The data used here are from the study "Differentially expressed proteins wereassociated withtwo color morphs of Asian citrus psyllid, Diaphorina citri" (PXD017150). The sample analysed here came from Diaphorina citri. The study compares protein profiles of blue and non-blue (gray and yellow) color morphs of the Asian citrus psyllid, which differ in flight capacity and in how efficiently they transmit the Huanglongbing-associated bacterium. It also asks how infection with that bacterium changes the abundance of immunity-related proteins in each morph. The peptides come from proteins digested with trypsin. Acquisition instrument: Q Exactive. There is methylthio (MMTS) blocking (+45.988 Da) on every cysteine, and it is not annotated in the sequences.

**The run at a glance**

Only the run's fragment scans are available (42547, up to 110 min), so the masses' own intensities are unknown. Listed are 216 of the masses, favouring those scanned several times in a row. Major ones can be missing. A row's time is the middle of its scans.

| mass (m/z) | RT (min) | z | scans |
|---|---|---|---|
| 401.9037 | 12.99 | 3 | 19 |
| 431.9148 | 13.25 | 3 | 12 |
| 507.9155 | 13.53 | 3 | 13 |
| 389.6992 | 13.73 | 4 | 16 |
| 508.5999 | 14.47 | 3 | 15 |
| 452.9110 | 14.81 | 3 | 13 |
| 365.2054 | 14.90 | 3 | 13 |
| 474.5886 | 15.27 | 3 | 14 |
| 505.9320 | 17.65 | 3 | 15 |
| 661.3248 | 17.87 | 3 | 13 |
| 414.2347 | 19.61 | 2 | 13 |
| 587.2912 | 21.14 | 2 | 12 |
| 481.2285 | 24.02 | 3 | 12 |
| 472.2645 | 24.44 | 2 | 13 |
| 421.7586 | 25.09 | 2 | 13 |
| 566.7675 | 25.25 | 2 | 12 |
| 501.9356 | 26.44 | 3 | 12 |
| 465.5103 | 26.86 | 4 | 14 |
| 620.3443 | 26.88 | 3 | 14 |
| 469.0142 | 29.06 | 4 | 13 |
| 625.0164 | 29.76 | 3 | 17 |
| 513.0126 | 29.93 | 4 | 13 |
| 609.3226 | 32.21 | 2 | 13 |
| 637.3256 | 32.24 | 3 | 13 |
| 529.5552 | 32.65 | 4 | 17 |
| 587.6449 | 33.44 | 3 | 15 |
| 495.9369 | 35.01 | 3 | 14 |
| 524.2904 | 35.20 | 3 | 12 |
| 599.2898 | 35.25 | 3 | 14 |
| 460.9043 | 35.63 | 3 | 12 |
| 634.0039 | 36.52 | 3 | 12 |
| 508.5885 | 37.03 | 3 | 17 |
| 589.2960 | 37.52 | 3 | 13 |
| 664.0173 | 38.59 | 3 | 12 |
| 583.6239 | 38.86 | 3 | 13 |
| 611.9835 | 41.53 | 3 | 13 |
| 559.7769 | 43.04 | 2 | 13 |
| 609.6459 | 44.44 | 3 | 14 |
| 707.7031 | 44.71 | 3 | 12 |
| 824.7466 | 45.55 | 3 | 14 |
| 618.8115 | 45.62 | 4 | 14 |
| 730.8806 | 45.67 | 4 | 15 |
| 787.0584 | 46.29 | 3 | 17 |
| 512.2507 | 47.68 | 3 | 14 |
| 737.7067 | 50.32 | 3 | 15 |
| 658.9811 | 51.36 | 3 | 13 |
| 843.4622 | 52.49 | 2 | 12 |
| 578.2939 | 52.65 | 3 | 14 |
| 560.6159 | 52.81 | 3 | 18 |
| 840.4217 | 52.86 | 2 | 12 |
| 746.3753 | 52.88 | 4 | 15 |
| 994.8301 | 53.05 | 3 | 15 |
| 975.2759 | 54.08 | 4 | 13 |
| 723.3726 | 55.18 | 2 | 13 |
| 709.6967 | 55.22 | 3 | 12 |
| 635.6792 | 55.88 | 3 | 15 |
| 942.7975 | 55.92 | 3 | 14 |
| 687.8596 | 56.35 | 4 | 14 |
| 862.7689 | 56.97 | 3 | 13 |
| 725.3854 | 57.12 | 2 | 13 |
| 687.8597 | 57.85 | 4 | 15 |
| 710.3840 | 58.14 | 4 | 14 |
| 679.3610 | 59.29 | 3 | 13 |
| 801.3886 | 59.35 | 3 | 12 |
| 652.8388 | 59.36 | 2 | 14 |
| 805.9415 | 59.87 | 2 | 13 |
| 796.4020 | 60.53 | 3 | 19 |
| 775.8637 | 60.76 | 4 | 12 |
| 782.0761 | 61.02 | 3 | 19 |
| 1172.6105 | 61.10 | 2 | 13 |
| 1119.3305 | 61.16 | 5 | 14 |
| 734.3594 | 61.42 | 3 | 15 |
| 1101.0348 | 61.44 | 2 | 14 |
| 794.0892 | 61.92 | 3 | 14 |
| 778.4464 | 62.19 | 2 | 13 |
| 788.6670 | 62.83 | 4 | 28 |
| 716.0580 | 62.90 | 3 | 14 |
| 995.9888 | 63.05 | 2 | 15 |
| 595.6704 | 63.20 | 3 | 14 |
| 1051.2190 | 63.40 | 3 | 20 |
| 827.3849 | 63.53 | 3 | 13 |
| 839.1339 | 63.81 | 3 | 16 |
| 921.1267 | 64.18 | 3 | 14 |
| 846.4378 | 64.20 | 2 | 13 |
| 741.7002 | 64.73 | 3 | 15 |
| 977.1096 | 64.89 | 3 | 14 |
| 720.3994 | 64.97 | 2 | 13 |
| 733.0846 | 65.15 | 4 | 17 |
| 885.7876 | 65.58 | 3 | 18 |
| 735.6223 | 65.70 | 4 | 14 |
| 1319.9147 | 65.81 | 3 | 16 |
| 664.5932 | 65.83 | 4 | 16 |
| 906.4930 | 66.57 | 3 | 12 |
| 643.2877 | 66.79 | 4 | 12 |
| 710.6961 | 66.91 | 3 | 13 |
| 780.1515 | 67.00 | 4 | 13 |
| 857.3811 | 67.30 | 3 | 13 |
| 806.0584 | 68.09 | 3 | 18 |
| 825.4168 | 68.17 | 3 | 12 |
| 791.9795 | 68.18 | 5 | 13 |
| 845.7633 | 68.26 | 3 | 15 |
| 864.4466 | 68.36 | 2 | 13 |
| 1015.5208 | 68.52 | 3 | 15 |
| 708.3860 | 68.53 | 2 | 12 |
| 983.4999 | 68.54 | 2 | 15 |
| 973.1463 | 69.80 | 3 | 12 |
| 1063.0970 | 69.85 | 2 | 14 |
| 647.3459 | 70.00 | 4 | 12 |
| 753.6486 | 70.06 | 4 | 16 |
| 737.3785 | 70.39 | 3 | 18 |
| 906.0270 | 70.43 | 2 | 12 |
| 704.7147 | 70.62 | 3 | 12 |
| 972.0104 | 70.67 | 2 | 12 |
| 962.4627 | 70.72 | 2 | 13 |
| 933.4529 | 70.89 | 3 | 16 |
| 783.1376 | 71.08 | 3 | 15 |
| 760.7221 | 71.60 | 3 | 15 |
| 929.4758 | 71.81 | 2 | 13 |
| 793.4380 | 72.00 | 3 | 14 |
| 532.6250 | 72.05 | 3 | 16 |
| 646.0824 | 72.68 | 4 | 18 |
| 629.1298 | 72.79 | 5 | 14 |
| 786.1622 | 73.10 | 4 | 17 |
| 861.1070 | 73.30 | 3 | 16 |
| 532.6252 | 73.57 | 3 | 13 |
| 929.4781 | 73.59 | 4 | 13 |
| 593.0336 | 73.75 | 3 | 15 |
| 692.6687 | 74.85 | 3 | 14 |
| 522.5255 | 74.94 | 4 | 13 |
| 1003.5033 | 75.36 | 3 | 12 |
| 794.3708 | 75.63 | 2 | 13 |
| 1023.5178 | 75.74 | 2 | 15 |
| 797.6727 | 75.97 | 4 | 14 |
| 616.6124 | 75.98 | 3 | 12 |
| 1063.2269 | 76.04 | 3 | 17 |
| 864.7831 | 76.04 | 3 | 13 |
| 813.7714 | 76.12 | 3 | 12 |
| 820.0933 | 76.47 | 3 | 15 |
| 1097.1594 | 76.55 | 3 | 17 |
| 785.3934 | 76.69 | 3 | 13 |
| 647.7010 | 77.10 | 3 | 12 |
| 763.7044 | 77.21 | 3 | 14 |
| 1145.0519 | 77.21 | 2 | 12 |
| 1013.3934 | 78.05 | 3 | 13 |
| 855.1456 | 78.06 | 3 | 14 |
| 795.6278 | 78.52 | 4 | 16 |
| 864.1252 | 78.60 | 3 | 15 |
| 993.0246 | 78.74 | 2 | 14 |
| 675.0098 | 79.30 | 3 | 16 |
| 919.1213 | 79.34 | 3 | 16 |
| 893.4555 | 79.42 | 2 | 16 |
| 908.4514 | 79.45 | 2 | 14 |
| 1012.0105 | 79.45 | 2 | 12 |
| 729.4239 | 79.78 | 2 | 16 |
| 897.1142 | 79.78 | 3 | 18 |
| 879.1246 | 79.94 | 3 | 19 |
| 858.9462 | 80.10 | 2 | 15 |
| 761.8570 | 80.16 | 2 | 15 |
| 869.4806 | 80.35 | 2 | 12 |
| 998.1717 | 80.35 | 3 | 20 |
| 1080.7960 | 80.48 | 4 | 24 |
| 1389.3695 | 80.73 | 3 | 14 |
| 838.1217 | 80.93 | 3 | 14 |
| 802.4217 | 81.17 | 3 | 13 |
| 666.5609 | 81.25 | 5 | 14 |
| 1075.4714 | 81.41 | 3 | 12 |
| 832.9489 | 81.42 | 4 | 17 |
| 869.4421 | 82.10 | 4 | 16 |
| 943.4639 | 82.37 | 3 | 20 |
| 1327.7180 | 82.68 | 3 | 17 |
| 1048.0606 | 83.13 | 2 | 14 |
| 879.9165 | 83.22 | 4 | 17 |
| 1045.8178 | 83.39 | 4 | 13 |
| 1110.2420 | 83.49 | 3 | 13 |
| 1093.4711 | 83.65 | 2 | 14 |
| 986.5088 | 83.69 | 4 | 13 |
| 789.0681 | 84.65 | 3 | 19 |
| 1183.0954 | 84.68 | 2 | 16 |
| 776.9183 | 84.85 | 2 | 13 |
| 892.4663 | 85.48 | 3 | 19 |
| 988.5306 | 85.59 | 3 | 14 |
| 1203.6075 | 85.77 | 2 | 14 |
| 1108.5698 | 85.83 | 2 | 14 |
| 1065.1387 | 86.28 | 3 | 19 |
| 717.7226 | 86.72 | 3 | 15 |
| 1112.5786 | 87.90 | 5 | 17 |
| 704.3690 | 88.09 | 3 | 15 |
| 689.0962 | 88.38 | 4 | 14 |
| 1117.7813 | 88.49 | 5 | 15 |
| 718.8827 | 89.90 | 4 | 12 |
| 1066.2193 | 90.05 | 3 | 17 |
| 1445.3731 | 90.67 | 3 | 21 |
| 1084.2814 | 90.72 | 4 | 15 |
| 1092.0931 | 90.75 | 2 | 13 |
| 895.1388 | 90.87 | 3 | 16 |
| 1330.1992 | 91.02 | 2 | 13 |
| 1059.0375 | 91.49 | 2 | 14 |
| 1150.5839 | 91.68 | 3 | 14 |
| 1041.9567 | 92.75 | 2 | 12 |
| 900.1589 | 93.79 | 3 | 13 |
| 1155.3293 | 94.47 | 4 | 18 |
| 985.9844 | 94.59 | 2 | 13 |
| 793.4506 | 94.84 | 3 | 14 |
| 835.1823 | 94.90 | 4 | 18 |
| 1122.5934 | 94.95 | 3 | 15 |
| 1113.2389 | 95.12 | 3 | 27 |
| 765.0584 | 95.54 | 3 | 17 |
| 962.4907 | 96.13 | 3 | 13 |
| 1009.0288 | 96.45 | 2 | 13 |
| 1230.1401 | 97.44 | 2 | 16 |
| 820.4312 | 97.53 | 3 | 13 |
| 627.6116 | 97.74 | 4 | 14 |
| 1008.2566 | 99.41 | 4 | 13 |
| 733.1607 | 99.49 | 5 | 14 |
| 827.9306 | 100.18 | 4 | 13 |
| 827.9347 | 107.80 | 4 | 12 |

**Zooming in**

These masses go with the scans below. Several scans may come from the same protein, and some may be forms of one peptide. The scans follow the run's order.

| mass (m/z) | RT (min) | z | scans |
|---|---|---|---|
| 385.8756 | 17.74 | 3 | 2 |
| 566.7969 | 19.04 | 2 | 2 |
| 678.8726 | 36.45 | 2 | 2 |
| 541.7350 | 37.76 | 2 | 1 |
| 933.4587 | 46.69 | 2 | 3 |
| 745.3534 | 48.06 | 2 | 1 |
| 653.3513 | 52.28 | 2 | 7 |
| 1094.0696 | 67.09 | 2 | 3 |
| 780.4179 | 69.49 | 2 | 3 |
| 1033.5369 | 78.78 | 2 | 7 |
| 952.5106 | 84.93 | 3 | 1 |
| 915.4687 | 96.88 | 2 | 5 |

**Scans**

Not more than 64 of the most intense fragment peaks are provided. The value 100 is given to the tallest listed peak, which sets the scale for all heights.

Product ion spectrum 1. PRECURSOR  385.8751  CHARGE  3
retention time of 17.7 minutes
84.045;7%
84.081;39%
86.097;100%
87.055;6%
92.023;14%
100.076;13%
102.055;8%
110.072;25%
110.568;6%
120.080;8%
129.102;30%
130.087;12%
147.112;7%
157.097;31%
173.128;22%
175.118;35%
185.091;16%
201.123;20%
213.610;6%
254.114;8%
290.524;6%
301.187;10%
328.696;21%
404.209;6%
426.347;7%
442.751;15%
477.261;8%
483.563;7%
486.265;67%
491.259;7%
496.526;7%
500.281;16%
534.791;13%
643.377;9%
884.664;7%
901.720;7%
What each peak is: 86.097 (imm. L/I), 157.097 (a2), 173.128 (int SL-CO), 175.118 (y1), 185.091 (b2), 201.123 (int SL), 254.114 (b3-H2O), 328.696 (y5++), 442.751 (y7++), 477.261 (y8-H2O++), 486.265 (y8++), 500.281 (y4), 534.791 (y9++)
Interpretation: SPSLDRPIDR
Reliability: almost certain
Protein: Uncharacterized protein LOC103515247 (LOC103515247, A0A3Q0J5N6)

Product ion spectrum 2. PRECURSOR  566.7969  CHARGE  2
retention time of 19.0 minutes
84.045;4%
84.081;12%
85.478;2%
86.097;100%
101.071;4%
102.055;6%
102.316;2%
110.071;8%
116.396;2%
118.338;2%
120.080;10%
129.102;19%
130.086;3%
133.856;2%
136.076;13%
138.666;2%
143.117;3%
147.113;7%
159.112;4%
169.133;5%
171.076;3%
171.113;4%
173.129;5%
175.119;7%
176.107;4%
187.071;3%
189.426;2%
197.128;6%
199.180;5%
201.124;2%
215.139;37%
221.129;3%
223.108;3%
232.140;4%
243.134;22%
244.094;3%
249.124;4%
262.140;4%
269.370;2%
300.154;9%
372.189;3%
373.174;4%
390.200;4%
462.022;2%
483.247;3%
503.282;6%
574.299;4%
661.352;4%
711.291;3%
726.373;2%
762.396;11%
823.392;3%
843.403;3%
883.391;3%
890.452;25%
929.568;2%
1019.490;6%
What each peak is: 84.045 (imm. E-H2O), 84.081 (imm. K-NH3), 86.097 (imm. L/I), 101.071 (imm. Q), 102.055 (imm. E), 129.102 (y1-H2O), 130.086 (y1-NH3), 147.113 (y1), 187.071 (int EG), 215.139 (a2), 243.134 (b2), 244.094 (int QD), 262.140 (y2), 300.154 (b3), 372.189 (y3-H2O), 373.174 (y3-NH3), 390.200 (y3), 503.282 (y4), 661.352 (y6), 762.396 (y7), 890.452 (y9), 1019.490 (y10)
Interpretation: IEGATSALQDK
Reliability: almost certain
Protein: LOW QUALITY PROTEIN: spectrin beta chain, non-erythrocytic 1-like (LOC103510935, A0A3Q0IWI8)

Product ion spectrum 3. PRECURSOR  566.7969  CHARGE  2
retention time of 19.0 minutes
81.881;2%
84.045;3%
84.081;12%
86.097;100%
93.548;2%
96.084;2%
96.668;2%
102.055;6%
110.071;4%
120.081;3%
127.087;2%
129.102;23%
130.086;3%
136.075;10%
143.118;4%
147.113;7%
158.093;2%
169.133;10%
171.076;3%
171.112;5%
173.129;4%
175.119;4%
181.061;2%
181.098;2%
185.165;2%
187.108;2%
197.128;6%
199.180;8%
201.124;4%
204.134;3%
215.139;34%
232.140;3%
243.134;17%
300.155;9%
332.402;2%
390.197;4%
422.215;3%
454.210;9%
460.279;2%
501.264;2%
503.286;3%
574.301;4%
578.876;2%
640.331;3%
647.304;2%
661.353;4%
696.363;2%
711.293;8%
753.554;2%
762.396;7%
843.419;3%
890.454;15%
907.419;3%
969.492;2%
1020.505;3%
The same precursor as scan 2 and at about the same time. The peaks in common include scan 2's b2, b3, y1, y3, y4, y6, y7 and y9.
What each peak is: 84.045 (imm. E-H2O), 84.081 (imm. K-NH3), 86.097 (imm. L/I), 102.055 (imm. E), 129.102 (y1-H2O), 130.086 (y1-NH3), 147.113 (y1), 215.139 (a2), 243.134 (b2), 300.155 (b3), 390.197 (y3), 503.286 (y4), 661.353 (y6), 762.396 (y7), 890.454 (y9)
Interpretation: IEGATSALQDK
Reliability: almost certain
Protein: LOW QUALITY PROTEIN: spectrin beta chain, non-erythrocytic 1-like (LOC103510935, A0A3Q0IWI8)

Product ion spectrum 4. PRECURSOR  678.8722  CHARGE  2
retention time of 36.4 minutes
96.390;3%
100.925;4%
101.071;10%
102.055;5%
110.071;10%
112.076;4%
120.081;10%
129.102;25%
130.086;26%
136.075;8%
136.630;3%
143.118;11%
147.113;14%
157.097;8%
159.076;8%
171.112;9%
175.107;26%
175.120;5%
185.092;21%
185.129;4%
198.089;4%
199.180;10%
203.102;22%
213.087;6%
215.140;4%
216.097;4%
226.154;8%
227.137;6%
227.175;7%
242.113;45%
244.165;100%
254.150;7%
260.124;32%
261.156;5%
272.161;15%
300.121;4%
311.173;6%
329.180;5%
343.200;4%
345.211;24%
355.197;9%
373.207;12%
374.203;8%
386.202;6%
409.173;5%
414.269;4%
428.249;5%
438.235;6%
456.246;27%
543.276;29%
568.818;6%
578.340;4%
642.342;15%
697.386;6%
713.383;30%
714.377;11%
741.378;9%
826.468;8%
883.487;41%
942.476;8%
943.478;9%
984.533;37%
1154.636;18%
What each peak is: 129.102 (y1-H2O), 130.086 (y1-NH3), 143.118 (int GL-CO), 147.113 (y1), 159.076 (int TG), 171.112 (int GL), 175.107 (a2), 185.092 (b2-H2O), 185.129 (int LA), 203.102 (b2), 213.087 (int PD), 215.140 (int LT), 226.154 (y2-H2O), 227.137 (y2-NH3), 242.113 (b3-H2O), 244.165 (y2), 254.150 (int TGL-H2O), 260.124 (b3), 272.161 (int TGL), 300.121 (int SPD), 329.180 (int GLTG), 343.200 (int TGLA), 345.211 (a4), 355.197 (b4-H2O), 373.207 (b4), 438.235 (y4-H2O), 456.246 (y4), 543.276 (y5), 568.818 (y12-H2O++), 642.342 (y6), 697.386 (b8-H2O), 713.383 (y7), 826.468 (y8), 883.487 (y9), 984.533 (y10), 1154.636 (y12)
Interpretation: TTGLTGLAVSPDPK
Reliability: almost certain
Protein: NADH dehydrogenase [ubiquinone] 1 alpha subcomplex subunit 5-like (LOC108253870, A0A3Q0JKY4)

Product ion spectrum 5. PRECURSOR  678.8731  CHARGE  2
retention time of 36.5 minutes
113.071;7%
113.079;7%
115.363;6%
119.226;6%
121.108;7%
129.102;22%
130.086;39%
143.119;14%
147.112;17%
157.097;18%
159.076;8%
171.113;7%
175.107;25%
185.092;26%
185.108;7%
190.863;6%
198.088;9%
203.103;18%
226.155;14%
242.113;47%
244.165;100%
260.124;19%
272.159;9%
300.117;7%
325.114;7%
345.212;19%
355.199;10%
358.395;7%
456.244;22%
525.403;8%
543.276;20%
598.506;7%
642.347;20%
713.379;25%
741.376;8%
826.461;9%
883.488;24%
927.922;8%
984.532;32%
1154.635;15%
The same precursor as scan 4 and at about the same time. Recurring here: scan 4's y4, y5, y6, y7, y8, y9, y10 and y12.
What each peak is: 129.102 (y1-H2O), 130.086 (y1-NH3), 143.119 (int GL-CO), 147.112 (y1), 159.076 (int TG), 171.113 (int GL), 175.107 (a2), 185.092 (b2-H2O), 203.103 (b2), 226.155 (y2-H2O), 242.113 (b3-H2O), 244.165 (y2), 260.124 (b3), 272.159 (int TGL), 300.117 (int SPD), 355.199 (b4-H2O), 456.244 (y4), 543.276 (y5), 642.347 (y6), 713.379 (y7), 826.461 (y8), 883.488 (y9), 984.532 (y10), 1154.635 (y12)
Interpretation: TTGLTGLAVSPDPK
Reliability: almost certain
Protein: NADH dehydrogenase [ubiquinone] 1 alpha subcomplex subunit 5-like (LOC108253870, A0A3Q0JKY4)

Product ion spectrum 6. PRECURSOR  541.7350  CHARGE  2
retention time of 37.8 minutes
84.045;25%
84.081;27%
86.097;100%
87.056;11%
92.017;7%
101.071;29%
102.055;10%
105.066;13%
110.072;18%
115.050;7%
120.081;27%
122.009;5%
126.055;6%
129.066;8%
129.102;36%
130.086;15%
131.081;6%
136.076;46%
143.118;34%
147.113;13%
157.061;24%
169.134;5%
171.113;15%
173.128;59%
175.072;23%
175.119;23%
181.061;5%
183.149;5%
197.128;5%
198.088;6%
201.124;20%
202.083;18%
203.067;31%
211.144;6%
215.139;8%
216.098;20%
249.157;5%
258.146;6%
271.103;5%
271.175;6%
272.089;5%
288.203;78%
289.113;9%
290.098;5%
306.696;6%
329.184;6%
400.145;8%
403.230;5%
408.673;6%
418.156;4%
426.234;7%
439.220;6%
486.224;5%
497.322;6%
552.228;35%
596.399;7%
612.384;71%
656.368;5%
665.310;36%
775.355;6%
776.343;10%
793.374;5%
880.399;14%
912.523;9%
What each peak is: 84.045 (imm. Q-NH3), 86.097 (imm. L/I), 101.071 (imm. Q), 175.072 (a2), 175.119 (y1), 203.067 (b2), 271.175 (y2-NH3), 272.089 (b3-H2O), 288.203 (y2), 290.098 (b3), 329.184 (int SQI), 400.145 (b4-H2O), 403.230 (y3), 418.156 (b4), 552.228 (y4), 665.310 (y5), 775.355 (y6-H2O), 776.343 (y6-NH3), 793.374 (y6), 880.399 (y7)
Interpretation: SDSQICDLR
Reliability: almost certain
Protein: Mesencephalic astrocyte-derived neurotrophic factor homolog (LOC103511268, A0A1S3D5Z9)

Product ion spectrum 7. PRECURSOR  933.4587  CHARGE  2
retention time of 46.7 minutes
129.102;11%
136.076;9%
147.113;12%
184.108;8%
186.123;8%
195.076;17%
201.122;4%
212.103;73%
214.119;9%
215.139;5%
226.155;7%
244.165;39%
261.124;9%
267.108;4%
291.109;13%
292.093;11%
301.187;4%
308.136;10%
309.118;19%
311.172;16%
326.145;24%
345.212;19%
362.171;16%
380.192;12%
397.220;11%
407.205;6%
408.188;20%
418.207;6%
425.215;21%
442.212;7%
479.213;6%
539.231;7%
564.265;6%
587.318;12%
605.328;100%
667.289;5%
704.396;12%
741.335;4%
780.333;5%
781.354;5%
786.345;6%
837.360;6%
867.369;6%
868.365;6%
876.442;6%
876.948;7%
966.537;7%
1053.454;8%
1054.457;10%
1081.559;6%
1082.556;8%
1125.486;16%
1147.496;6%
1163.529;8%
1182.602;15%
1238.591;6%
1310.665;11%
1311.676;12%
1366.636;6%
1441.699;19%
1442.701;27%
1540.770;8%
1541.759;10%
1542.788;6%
What each peak is: 129.102 (y1-H2O), 136.076 (imm. Y), 147.113 (y1), 184.108 (a2), 186.123 (int NV-CO), 195.076 (b2-NH3), 212.103 (b2), 214.119 (int NV), 226.155 (y2-H2O), 244.165 (y2), 261.124 (int PY), 308.136 (b3-H2O), 309.118 (b3-NH3), 311.172 (int PNV), 326.145 (b3), 345.212 (y3), 362.171 (int PYT), 397.220 (a4), 407.205 (b4-H2O), 408.188 (b4-NH3), 425.215 (b4), 442.212 (int PNVM), 479.213 (int TDYV), 539.231 (b5-NH3), 587.318 (y5-H2O), 605.328 (y5), 667.289 (b6-NH3), 704.396 (y6), 876.442 (y15++), 876.948 (y15++ M+1), 1081.559 (y9), 1082.556 (y9 M+1), 1182.602 (y10), 1310.665 (y11), 1311.676 (y11 M+1), 1441.699 (y12), 1442.701 (y12 M+1), 1540.770 (y13)
Interpretation: NPNVMQTDYVVPYTPK
Reliability: almost certain
Protein: Uncharacterized protein LOC103515247 (LOC103515247, A0A3Q0J5N6)

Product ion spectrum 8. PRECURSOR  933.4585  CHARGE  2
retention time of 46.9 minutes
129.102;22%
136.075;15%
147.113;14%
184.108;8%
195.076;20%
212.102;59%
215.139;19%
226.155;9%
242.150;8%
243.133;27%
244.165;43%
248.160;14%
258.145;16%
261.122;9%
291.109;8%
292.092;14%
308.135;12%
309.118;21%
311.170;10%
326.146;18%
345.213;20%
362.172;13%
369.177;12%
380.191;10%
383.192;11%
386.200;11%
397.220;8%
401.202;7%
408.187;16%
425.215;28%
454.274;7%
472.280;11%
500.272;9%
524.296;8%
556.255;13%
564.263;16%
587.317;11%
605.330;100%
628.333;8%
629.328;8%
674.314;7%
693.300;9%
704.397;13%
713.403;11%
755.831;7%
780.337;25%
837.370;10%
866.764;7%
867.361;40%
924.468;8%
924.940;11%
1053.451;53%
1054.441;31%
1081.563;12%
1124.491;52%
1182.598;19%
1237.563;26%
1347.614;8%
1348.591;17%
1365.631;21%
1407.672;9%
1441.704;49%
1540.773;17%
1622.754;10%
Same precursor as scan 7 and at about the same time. Shared peaks include that scan's y2, y3, y5, y6, y9, y10, y12 and y13.
What each peak is: 129.102 (y1-H2O), 136.075 (imm. Y), 147.113 (y1), 184.108 (a2), 195.076 (b2-NH3), 212.102 (b2), 226.155 (y2-H2O), 244.165 (y2), 261.122 (int PY), 308.135 (b3-H2O), 309.118 (b3-NH3), 311.170 (int PNV), 326.146 (b3), 345.213 (y3), 362.172 (int PYT), 397.220 (a4), 408.187 (b4-NH3), 425.215 (b4), 556.255 (b5), 587.317 (y5-H2O), 605.330 (y5), 704.397 (y6), 924.940 (p-NH3++), 1081.563 (y9), 1182.598 (y10), 1441.704 (y12), 1540.773 (y13), 1622.754 (b14)
Interpretation: NPNVMQTDYVVPYTPK
Reliability: almost certain
Protein: Uncharacterized protein LOC103515247 (LOC103515247, A0A3Q0J5N6)
Looks chimeric with: LETGVQLAWSSESNDTK (2+, m/z 932.95): 243.133 (b2), 248.160 (y2), 401.202 (b4), 500.272 (b5), 564.263 (y5), 628.333 (b6), 693.300 (y6), 780.337 (y7), 1053.451 (y9), 1124.491 (y10), 1237.563 (y11), 1365.631 (y12)

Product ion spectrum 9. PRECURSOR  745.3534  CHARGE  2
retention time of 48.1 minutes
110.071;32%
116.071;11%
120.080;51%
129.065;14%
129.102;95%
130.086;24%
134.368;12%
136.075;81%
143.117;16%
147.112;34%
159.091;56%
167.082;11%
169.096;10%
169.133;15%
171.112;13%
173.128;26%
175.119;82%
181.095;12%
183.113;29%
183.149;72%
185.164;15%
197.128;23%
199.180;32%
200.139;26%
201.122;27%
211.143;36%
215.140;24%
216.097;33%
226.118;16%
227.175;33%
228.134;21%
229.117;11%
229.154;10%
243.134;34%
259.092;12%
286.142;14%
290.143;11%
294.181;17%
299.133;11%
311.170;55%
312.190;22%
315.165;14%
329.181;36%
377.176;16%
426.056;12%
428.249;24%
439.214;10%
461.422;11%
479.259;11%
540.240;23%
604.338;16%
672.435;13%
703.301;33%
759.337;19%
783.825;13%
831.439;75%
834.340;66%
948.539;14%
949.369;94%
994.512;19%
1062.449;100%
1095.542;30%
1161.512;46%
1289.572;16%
What each peak is: 136.075 (imm. Y), 173.128 (a2), 175.119 (y1), 183.113 (b2-H2O), 200.139 (int QV-CO), 201.122 (b2), 216.097 (int SQ), 228.134 (int QV), 229.117 (int LD), 290.143 (y2), 311.170 (b3-H2O), 315.165 (int SQV), 329.181 (b3), 377.176 (y3), 428.249 (b4), 540.240 (y4), 703.301 (y5), 834.340 (y6), 949.369 (y7), 1062.449 (y8), 1161.512 (y9), 1289.572 (y10)
Interpretation: LSQVLDMYYSDR
Reliability: almost certain
Protein: Uncharacterized protein LOC103515247 (LOC103515247, A0A3Q0J5N6)

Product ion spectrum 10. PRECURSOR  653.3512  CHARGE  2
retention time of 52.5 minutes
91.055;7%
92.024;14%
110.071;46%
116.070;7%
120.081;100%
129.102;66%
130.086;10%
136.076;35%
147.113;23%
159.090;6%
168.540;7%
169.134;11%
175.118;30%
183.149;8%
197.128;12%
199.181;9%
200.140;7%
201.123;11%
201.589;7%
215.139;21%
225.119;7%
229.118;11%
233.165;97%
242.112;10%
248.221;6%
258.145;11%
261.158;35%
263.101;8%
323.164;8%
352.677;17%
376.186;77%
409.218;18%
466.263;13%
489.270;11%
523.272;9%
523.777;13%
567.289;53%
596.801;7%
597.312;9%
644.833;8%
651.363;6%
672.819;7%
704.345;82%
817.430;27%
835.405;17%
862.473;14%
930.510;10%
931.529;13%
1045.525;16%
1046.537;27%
What each peak is: 129.102 (y1-H2O), 130.086 (y1-NH3), 136.076 (imm. Y), 147.113 (y1), 261.158 (y2), 352.677 (b6++), 376.186 (y3), 409.218 (b7++), 489.270 (y4), 523.272 (b9++), 644.833 (p-NH3++), 704.345 (b6), 817.430 (b7), 930.510 (b8), 1045.525 (b9), 1046.537 (y9-NH3)
Interpretation: KNSPYNLLDNK
Reliability: highly likely
Protein: Uncharacterized protein LOC113471611 (LOC113471611, A0A3Q0JE16)

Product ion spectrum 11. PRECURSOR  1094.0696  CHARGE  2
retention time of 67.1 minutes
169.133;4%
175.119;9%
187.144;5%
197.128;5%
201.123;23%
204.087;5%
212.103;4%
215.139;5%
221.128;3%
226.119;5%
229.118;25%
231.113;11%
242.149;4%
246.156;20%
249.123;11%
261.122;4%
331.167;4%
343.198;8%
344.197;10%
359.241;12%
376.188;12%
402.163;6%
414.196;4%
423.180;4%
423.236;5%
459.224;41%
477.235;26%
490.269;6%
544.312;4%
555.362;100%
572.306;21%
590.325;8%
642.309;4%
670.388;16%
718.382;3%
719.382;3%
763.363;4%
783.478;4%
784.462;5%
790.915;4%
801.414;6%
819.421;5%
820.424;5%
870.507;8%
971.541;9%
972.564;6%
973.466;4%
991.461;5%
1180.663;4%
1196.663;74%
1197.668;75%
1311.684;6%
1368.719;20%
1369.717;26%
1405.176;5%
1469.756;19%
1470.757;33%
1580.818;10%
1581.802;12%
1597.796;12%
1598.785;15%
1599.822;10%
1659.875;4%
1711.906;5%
What each peak is: 169.133 (int PV-CO), 175.119 (y1), 187.144 (int TL-CO), 197.128 (int PV), 201.123 (a2), 215.139 (int TL), 221.128 (int FT-CO), 226.119 (int PQ), 229.118 (b2), 231.113 (int FT-H2O), 242.149 (int LQ), 246.156 (y2), 249.123 (int FT), 343.198 (int TLQ), 359.241 (y3), 376.188 (b3), 402.163 (int QTGD), 414.196 (int PQTS), 459.224 (b4-H2O), 477.235 (b4), 490.269 (int FTLQ), 555.362 (y5), 572.306 (b5-H2O), 590.325 (b5), 642.309 (int PQTSID), 670.388 (y6), 718.382 (b6), 783.478 (y7), 790.915 (y15-NH3++), 801.414 (b7-H2O), 819.421 (b7), 870.507 (y8), 971.541 (y9), 973.466 (b9-H2O), 991.461 (b9), 1196.663 (y11), 1197.668 (y11 M+1), 1311.684 (y12), 1368.719 (y13), 1369.717 (y13 M+1), 1469.756 (y14), 1470.757 (y14 M+1), 1580.818 (y15-NH3), 1597.796 (y15), 1598.785 (y15 M+1)
Interpretation: DIFTLQTGDPQTSIDPVIAR
Reliability: almost certain
Protein: Uncharacterized protein LOC103515247 (LOC103515247, A0A3Q0J5N6)

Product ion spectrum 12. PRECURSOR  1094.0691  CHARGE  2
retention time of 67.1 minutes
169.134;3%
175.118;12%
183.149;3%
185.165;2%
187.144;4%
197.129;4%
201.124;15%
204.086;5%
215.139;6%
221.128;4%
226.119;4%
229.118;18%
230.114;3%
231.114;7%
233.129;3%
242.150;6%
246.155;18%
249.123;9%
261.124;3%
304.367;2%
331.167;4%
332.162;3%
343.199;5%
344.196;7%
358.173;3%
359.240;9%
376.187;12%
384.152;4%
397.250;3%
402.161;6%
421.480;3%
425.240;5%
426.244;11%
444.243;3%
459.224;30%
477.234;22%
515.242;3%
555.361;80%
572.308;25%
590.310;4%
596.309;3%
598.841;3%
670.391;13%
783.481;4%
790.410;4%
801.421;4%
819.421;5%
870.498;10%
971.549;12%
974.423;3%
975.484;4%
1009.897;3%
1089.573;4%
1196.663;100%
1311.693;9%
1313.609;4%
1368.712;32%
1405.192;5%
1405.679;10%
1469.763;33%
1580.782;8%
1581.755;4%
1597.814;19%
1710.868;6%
Same precursor as scan 11 and at about the same time. Shared peaks include that scan's y7, y8, y9, y11, y12, y13, y14 and y15.
What each peak is: 169.134 (int PV-CO), 175.118 (y1), 187.144 (int TL-CO), 197.129 (int PV), 201.124 (a2), 215.139 (int TL), 221.128 (int FT-CO), 226.119 (int PQ), 229.118 (b2), 230.114 (int QT), 231.114 (int FT-H2O), 242.150 (int LQ), 246.155 (y2), 249.123 (int FT), 343.199 (int TLQ), 358.173 (b3-H2O), 359.240 (y3), 376.187 (b3), 402.161 (int QTGD), 425.240 (int IDPV), 444.243 (int TLQT), 459.224 (b4-H2O), 477.234 (b4), 555.361 (y5), 572.308 (b5-H2O), 590.310 (b5), 598.841 (y11++), 670.391 (y6), 783.481 (y7), 790.410 (y15-H2O++), 801.421 (b7-H2O), 819.421 (b7), 870.498 (y8), 971.549 (y9), 1196.663 (y11), 1311.693 (y12), 1368.712 (y13), 1469.763 (y14), 1580.782 (y15-NH3), 1597.814 (y15)
Interpretation: DIFTLQTGDPQTSIDPVIAR
Reliability: almost certain
Protein: Uncharacterized protein LOC103515247 (LOC103515247, A0A3Q0J5N6)

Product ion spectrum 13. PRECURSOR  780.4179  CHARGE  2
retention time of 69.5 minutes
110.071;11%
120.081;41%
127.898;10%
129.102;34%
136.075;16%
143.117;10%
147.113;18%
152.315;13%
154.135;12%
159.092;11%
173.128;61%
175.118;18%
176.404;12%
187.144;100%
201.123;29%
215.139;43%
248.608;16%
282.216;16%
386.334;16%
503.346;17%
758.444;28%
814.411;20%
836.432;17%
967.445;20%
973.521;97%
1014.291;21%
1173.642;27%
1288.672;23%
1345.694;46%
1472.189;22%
What each peak is: 173.128 (int SI-CO), 175.118 (y1), 187.144 (a2), 201.123 (int SI), 215.139 (b2), 758.444 (y6), 973.521 (y8), 1173.642 (y10), 1288.672 (y11), 1345.694 (y12)
Interpretation: TLGDSISQVEELIR
Reliability: highly likely
Protein: LOW QUALITY PROTEIN: spectrin beta chain, non-erythrocytic 1-like (LOC103510935, A0A3Q0IWI8)

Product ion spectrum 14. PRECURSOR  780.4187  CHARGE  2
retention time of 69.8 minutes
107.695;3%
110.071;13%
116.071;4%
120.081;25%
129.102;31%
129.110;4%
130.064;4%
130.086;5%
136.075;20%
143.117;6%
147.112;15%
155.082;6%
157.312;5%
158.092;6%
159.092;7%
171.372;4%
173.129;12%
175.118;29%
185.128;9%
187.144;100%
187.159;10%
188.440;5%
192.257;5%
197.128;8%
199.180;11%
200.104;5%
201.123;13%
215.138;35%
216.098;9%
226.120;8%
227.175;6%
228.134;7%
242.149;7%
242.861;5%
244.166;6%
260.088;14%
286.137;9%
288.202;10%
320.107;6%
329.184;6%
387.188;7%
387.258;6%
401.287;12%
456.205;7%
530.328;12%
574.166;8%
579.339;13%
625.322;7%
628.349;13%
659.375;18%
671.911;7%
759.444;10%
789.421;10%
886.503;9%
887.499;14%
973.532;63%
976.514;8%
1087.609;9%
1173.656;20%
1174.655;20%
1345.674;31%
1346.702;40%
The same precursor as scan 13 and at about the same time. Recurring here: that scan's b2, y1, y8, y10 and y12.
What each peak is: 158.092 (y1-NH3), 173.129 (int SI-CO), 175.118 (y1), 187.144 (a2), 197.128 (b2-H2O), 199.180 (int LI-CO), 201.123 (int SI), 215.138 (b2), 216.098 (int SQ), 227.175 (int LI), 228.134 (int QV), 244.166 (a3), 260.088 (int GDS), 286.137 (int LGD), 288.202 (y2), 329.184 (int ISQ), 387.188 (b4), 401.287 (y3), 456.205 (b5-H2O), 530.328 (y4), 659.375 (y5), 886.503 (y7), 973.532 (y8), 1173.656 (y10), 1174.655 (y10 M+1), 1345.674 (y12)
Interpretation: TLGDSISQVEELIR
Reliability: almost certain
Protein: LOW QUALITY PROTEIN: spectrin beta chain, non-erythrocytic 1-like (LOC103510935, A0A3Q0IWI8)

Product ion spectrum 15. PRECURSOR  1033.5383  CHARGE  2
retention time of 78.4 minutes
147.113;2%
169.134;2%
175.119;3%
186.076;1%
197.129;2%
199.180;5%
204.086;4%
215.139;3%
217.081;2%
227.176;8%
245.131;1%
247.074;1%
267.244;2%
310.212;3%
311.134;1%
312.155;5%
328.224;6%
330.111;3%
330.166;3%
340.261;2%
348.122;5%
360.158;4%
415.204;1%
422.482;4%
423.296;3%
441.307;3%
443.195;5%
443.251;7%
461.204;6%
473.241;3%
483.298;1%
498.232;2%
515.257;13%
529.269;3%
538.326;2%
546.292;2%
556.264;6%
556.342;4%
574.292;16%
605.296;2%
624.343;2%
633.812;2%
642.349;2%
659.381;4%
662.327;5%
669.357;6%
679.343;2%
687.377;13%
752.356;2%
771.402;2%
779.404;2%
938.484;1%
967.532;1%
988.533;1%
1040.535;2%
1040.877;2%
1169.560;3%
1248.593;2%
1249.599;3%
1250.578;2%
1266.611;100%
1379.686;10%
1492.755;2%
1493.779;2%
What each peak is: 175.119 (y1), 197.129 (int TL-H2O), 199.180 (a2), 215.139 (int TL), 217.081 (int DT), 227.176 (b2), 245.131 (int IM), 247.074 (int MD), 310.212 (int TLI-H2O), 312.155 (int DTL-H2O), 328.224 (int TLI), 330.111 (int MDT-H2O), 330.166 (int DTL), 348.122 (int MDT), 360.158 (int IMD), 443.251 (int DTLI), 461.204 (int IMDT), 473.241 (b4), 498.232 (y4-NH3), 515.257 (y4), 574.292 (b5), 605.296 (int PGSSYL), 633.812 (y11++), 659.381 (a6), 662.327 (y5), 687.377 (b6), 1169.560 (y10), 1248.593 (y11-H2O), 1266.611 (y11), 1379.686 (y12)
Interpretation: LIMDTLIPGSSYLFPNER
Reliability: almost certain
Protein: Uncharacterized protein LOC103515247 (LOC103515247, A0A3Q0J5N6)

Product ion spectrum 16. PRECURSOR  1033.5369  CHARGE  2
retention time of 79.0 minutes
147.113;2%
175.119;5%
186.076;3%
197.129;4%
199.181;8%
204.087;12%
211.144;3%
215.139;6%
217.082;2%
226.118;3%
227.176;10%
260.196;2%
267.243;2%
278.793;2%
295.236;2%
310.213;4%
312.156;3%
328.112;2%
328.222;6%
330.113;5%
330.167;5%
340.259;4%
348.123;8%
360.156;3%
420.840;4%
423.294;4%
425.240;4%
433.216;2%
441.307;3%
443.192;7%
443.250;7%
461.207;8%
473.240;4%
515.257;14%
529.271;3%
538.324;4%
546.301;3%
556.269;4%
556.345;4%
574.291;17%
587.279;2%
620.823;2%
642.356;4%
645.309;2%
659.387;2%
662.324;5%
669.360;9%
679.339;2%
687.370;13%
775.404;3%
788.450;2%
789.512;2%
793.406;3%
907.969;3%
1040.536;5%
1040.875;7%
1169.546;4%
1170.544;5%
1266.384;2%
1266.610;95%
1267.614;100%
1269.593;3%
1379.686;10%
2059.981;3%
Same precursor as scan 15. Recurring here: scan 15's b5, b6, y1, y4, y5, y10, y11 and y12.
What each peak is: 175.119 (y1), 197.129 (int TL-H2O), 199.181 (a2), 211.144 (int IP), 215.139 (int TL), 217.082 (int DT), 227.176 (b2), 310.213 (int TLI-H2O), 312.156 (int DTL-H2O), 328.222 (int TLI), 330.113 (int MDT-H2O), 330.167 (int DTL), 348.123 (int MDT), 360.156 (int IMD), 443.250 (int DTLI), 461.207 (int IMDT), 473.240 (b4), 515.257 (y4), 556.269 (b5-H2O), 574.291 (b5), 645.309 (y5-NH3), 662.324 (y5), 669.360 (b6-H2O), 687.370 (b6), 775.404 (y6), 1169.546 (y10), 1170.544 (y10 M+1), 1266.610 (y11), 1267.614 (y11 M+1), 1379.686 (y12)
Interpretation: LIMDTLIPGSSYLFPNER
Reliability: almost certain
Protein: Uncharacterized protein LOC103515247 (LOC103515247, A0A3Q0J5N6)

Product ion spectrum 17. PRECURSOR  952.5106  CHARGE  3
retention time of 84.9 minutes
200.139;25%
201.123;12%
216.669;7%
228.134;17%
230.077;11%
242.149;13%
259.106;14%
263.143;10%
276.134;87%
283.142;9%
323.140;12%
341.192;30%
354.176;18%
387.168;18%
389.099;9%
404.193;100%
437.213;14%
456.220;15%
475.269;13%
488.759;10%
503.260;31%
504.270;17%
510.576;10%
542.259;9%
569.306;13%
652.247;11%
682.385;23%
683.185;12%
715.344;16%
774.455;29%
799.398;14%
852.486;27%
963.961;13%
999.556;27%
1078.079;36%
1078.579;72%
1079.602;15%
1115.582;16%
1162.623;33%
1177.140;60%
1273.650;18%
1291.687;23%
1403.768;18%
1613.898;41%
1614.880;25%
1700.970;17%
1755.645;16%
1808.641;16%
What each peak is: 200.139 (int QV-CO), 228.134 (int QV), 242.149 (int LQ), 259.106 (b2-NH3), 276.134 (b2), 341.192 (y3), 354.176 (int PAGQ), 387.168 (b3-NH3), 404.193 (b3), 456.220 (y4), 475.269 (a4), 503.260 (b4), 542.259 (int PAGQTS), 569.306 (y5), 682.385 (y6), 852.486 (y8), 999.556 (y9), 1078.079 (y20++), 1078.579 (y20++ M+1), 1162.623 (y10), 1177.140 (y22++), 1273.650 (y11-NH3), 1403.768 (y12), 1613.898 (y14)
Interpretation: FQQVPTPAGQTSPLLQYFGILLDHGK
Reliability: almost certain
Protein: Clathrin heavy chain-like (LOC103518185, A0A3Q0JBQ2)

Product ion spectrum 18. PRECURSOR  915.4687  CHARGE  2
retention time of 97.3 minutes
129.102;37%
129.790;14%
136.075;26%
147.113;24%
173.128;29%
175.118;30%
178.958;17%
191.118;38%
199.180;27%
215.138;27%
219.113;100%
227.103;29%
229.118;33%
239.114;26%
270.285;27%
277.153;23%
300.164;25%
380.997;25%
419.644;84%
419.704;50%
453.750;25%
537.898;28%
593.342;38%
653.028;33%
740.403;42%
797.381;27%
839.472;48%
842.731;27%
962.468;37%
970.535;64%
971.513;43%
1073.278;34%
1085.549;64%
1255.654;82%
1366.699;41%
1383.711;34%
What each peak is: nothing assigned
Interpretation: none found

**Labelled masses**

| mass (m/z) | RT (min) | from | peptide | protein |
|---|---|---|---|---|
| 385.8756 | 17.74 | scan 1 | SPSLDRPIDR | Uncharacterized protein LOC103515247 (A0A3Q0J5N6) |
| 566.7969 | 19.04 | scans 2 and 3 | IEGATSALQDK | LOW QUALITY PROTEIN: spectrin beta chain, non-erythrocytic 1-like (A0A3Q0IWI8) |
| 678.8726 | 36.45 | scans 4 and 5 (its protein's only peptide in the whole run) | TTGLTGLAVSPDPK | NADH dehydrogenase [ubiquinone] 1 alpha subcomplex subunit 5-like (A0A3Q0JKY4) (rests on one peptide) |
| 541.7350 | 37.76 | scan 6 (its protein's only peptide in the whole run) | SDSQICDLR | Mesencephalic astrocyte-derived neurotrophic factor homolog (A0A1S3D5Z9) (rests on one peptide) |
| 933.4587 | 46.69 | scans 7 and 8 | NPNVMQTDYVVPYTPK | Uncharacterized protein LOC103515247 (A0A3Q0J5N6) |
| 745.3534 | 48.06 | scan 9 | LSQVLDMYYSDR | Uncharacterized protein LOC103515247 (A0A3Q0J5N6) |
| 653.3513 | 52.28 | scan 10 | KNSPYNLLDNK | Uncharacterized protein LOC113471611 (A0A3Q0JE16) |
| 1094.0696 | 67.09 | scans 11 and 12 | DIFTLQTGDPQTSIDPVIAR | Uncharacterized protein LOC103515247 (A0A3Q0J5N6) |
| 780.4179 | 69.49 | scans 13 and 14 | TLGDSISQVEELIR | LOW QUALITY PROTEIN: spectrin beta chain, non-erythrocytic 1-like (A0A3Q0IWI8) |
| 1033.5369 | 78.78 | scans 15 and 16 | LIMDTLIPGSSYLFPNER | Uncharacterized protein LOC103515247 (A0A3Q0J5N6) |
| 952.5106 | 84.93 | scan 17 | FQQVPTPAGQTSPLLQYFGILLDHGK | Clathrin heavy chain-like (A0A3Q0JBQ2) |
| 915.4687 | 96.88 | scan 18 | not assigned | - |

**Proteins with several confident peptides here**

- Scans 1, 7, 8, 9, 11, 12, 15 and 16: 5 peptides of Uncharacterized protein LOC103515247 (LOC103515247, A0A3Q0J5N6). These scans cover residues 89-104, 113-130, 226-235, 360-371 and 622-641 of its 701 residues.
- Scans 2, 3, 13 and 14: 2 peptides of LOW QUALITY PROTEIN: spectrin beta chain, non-erythrocytic 1-like (LOC103510935, A0A3Q0IWI8). These scans cover residues 2815-2825 and 3295-3308 of its 3894 residues.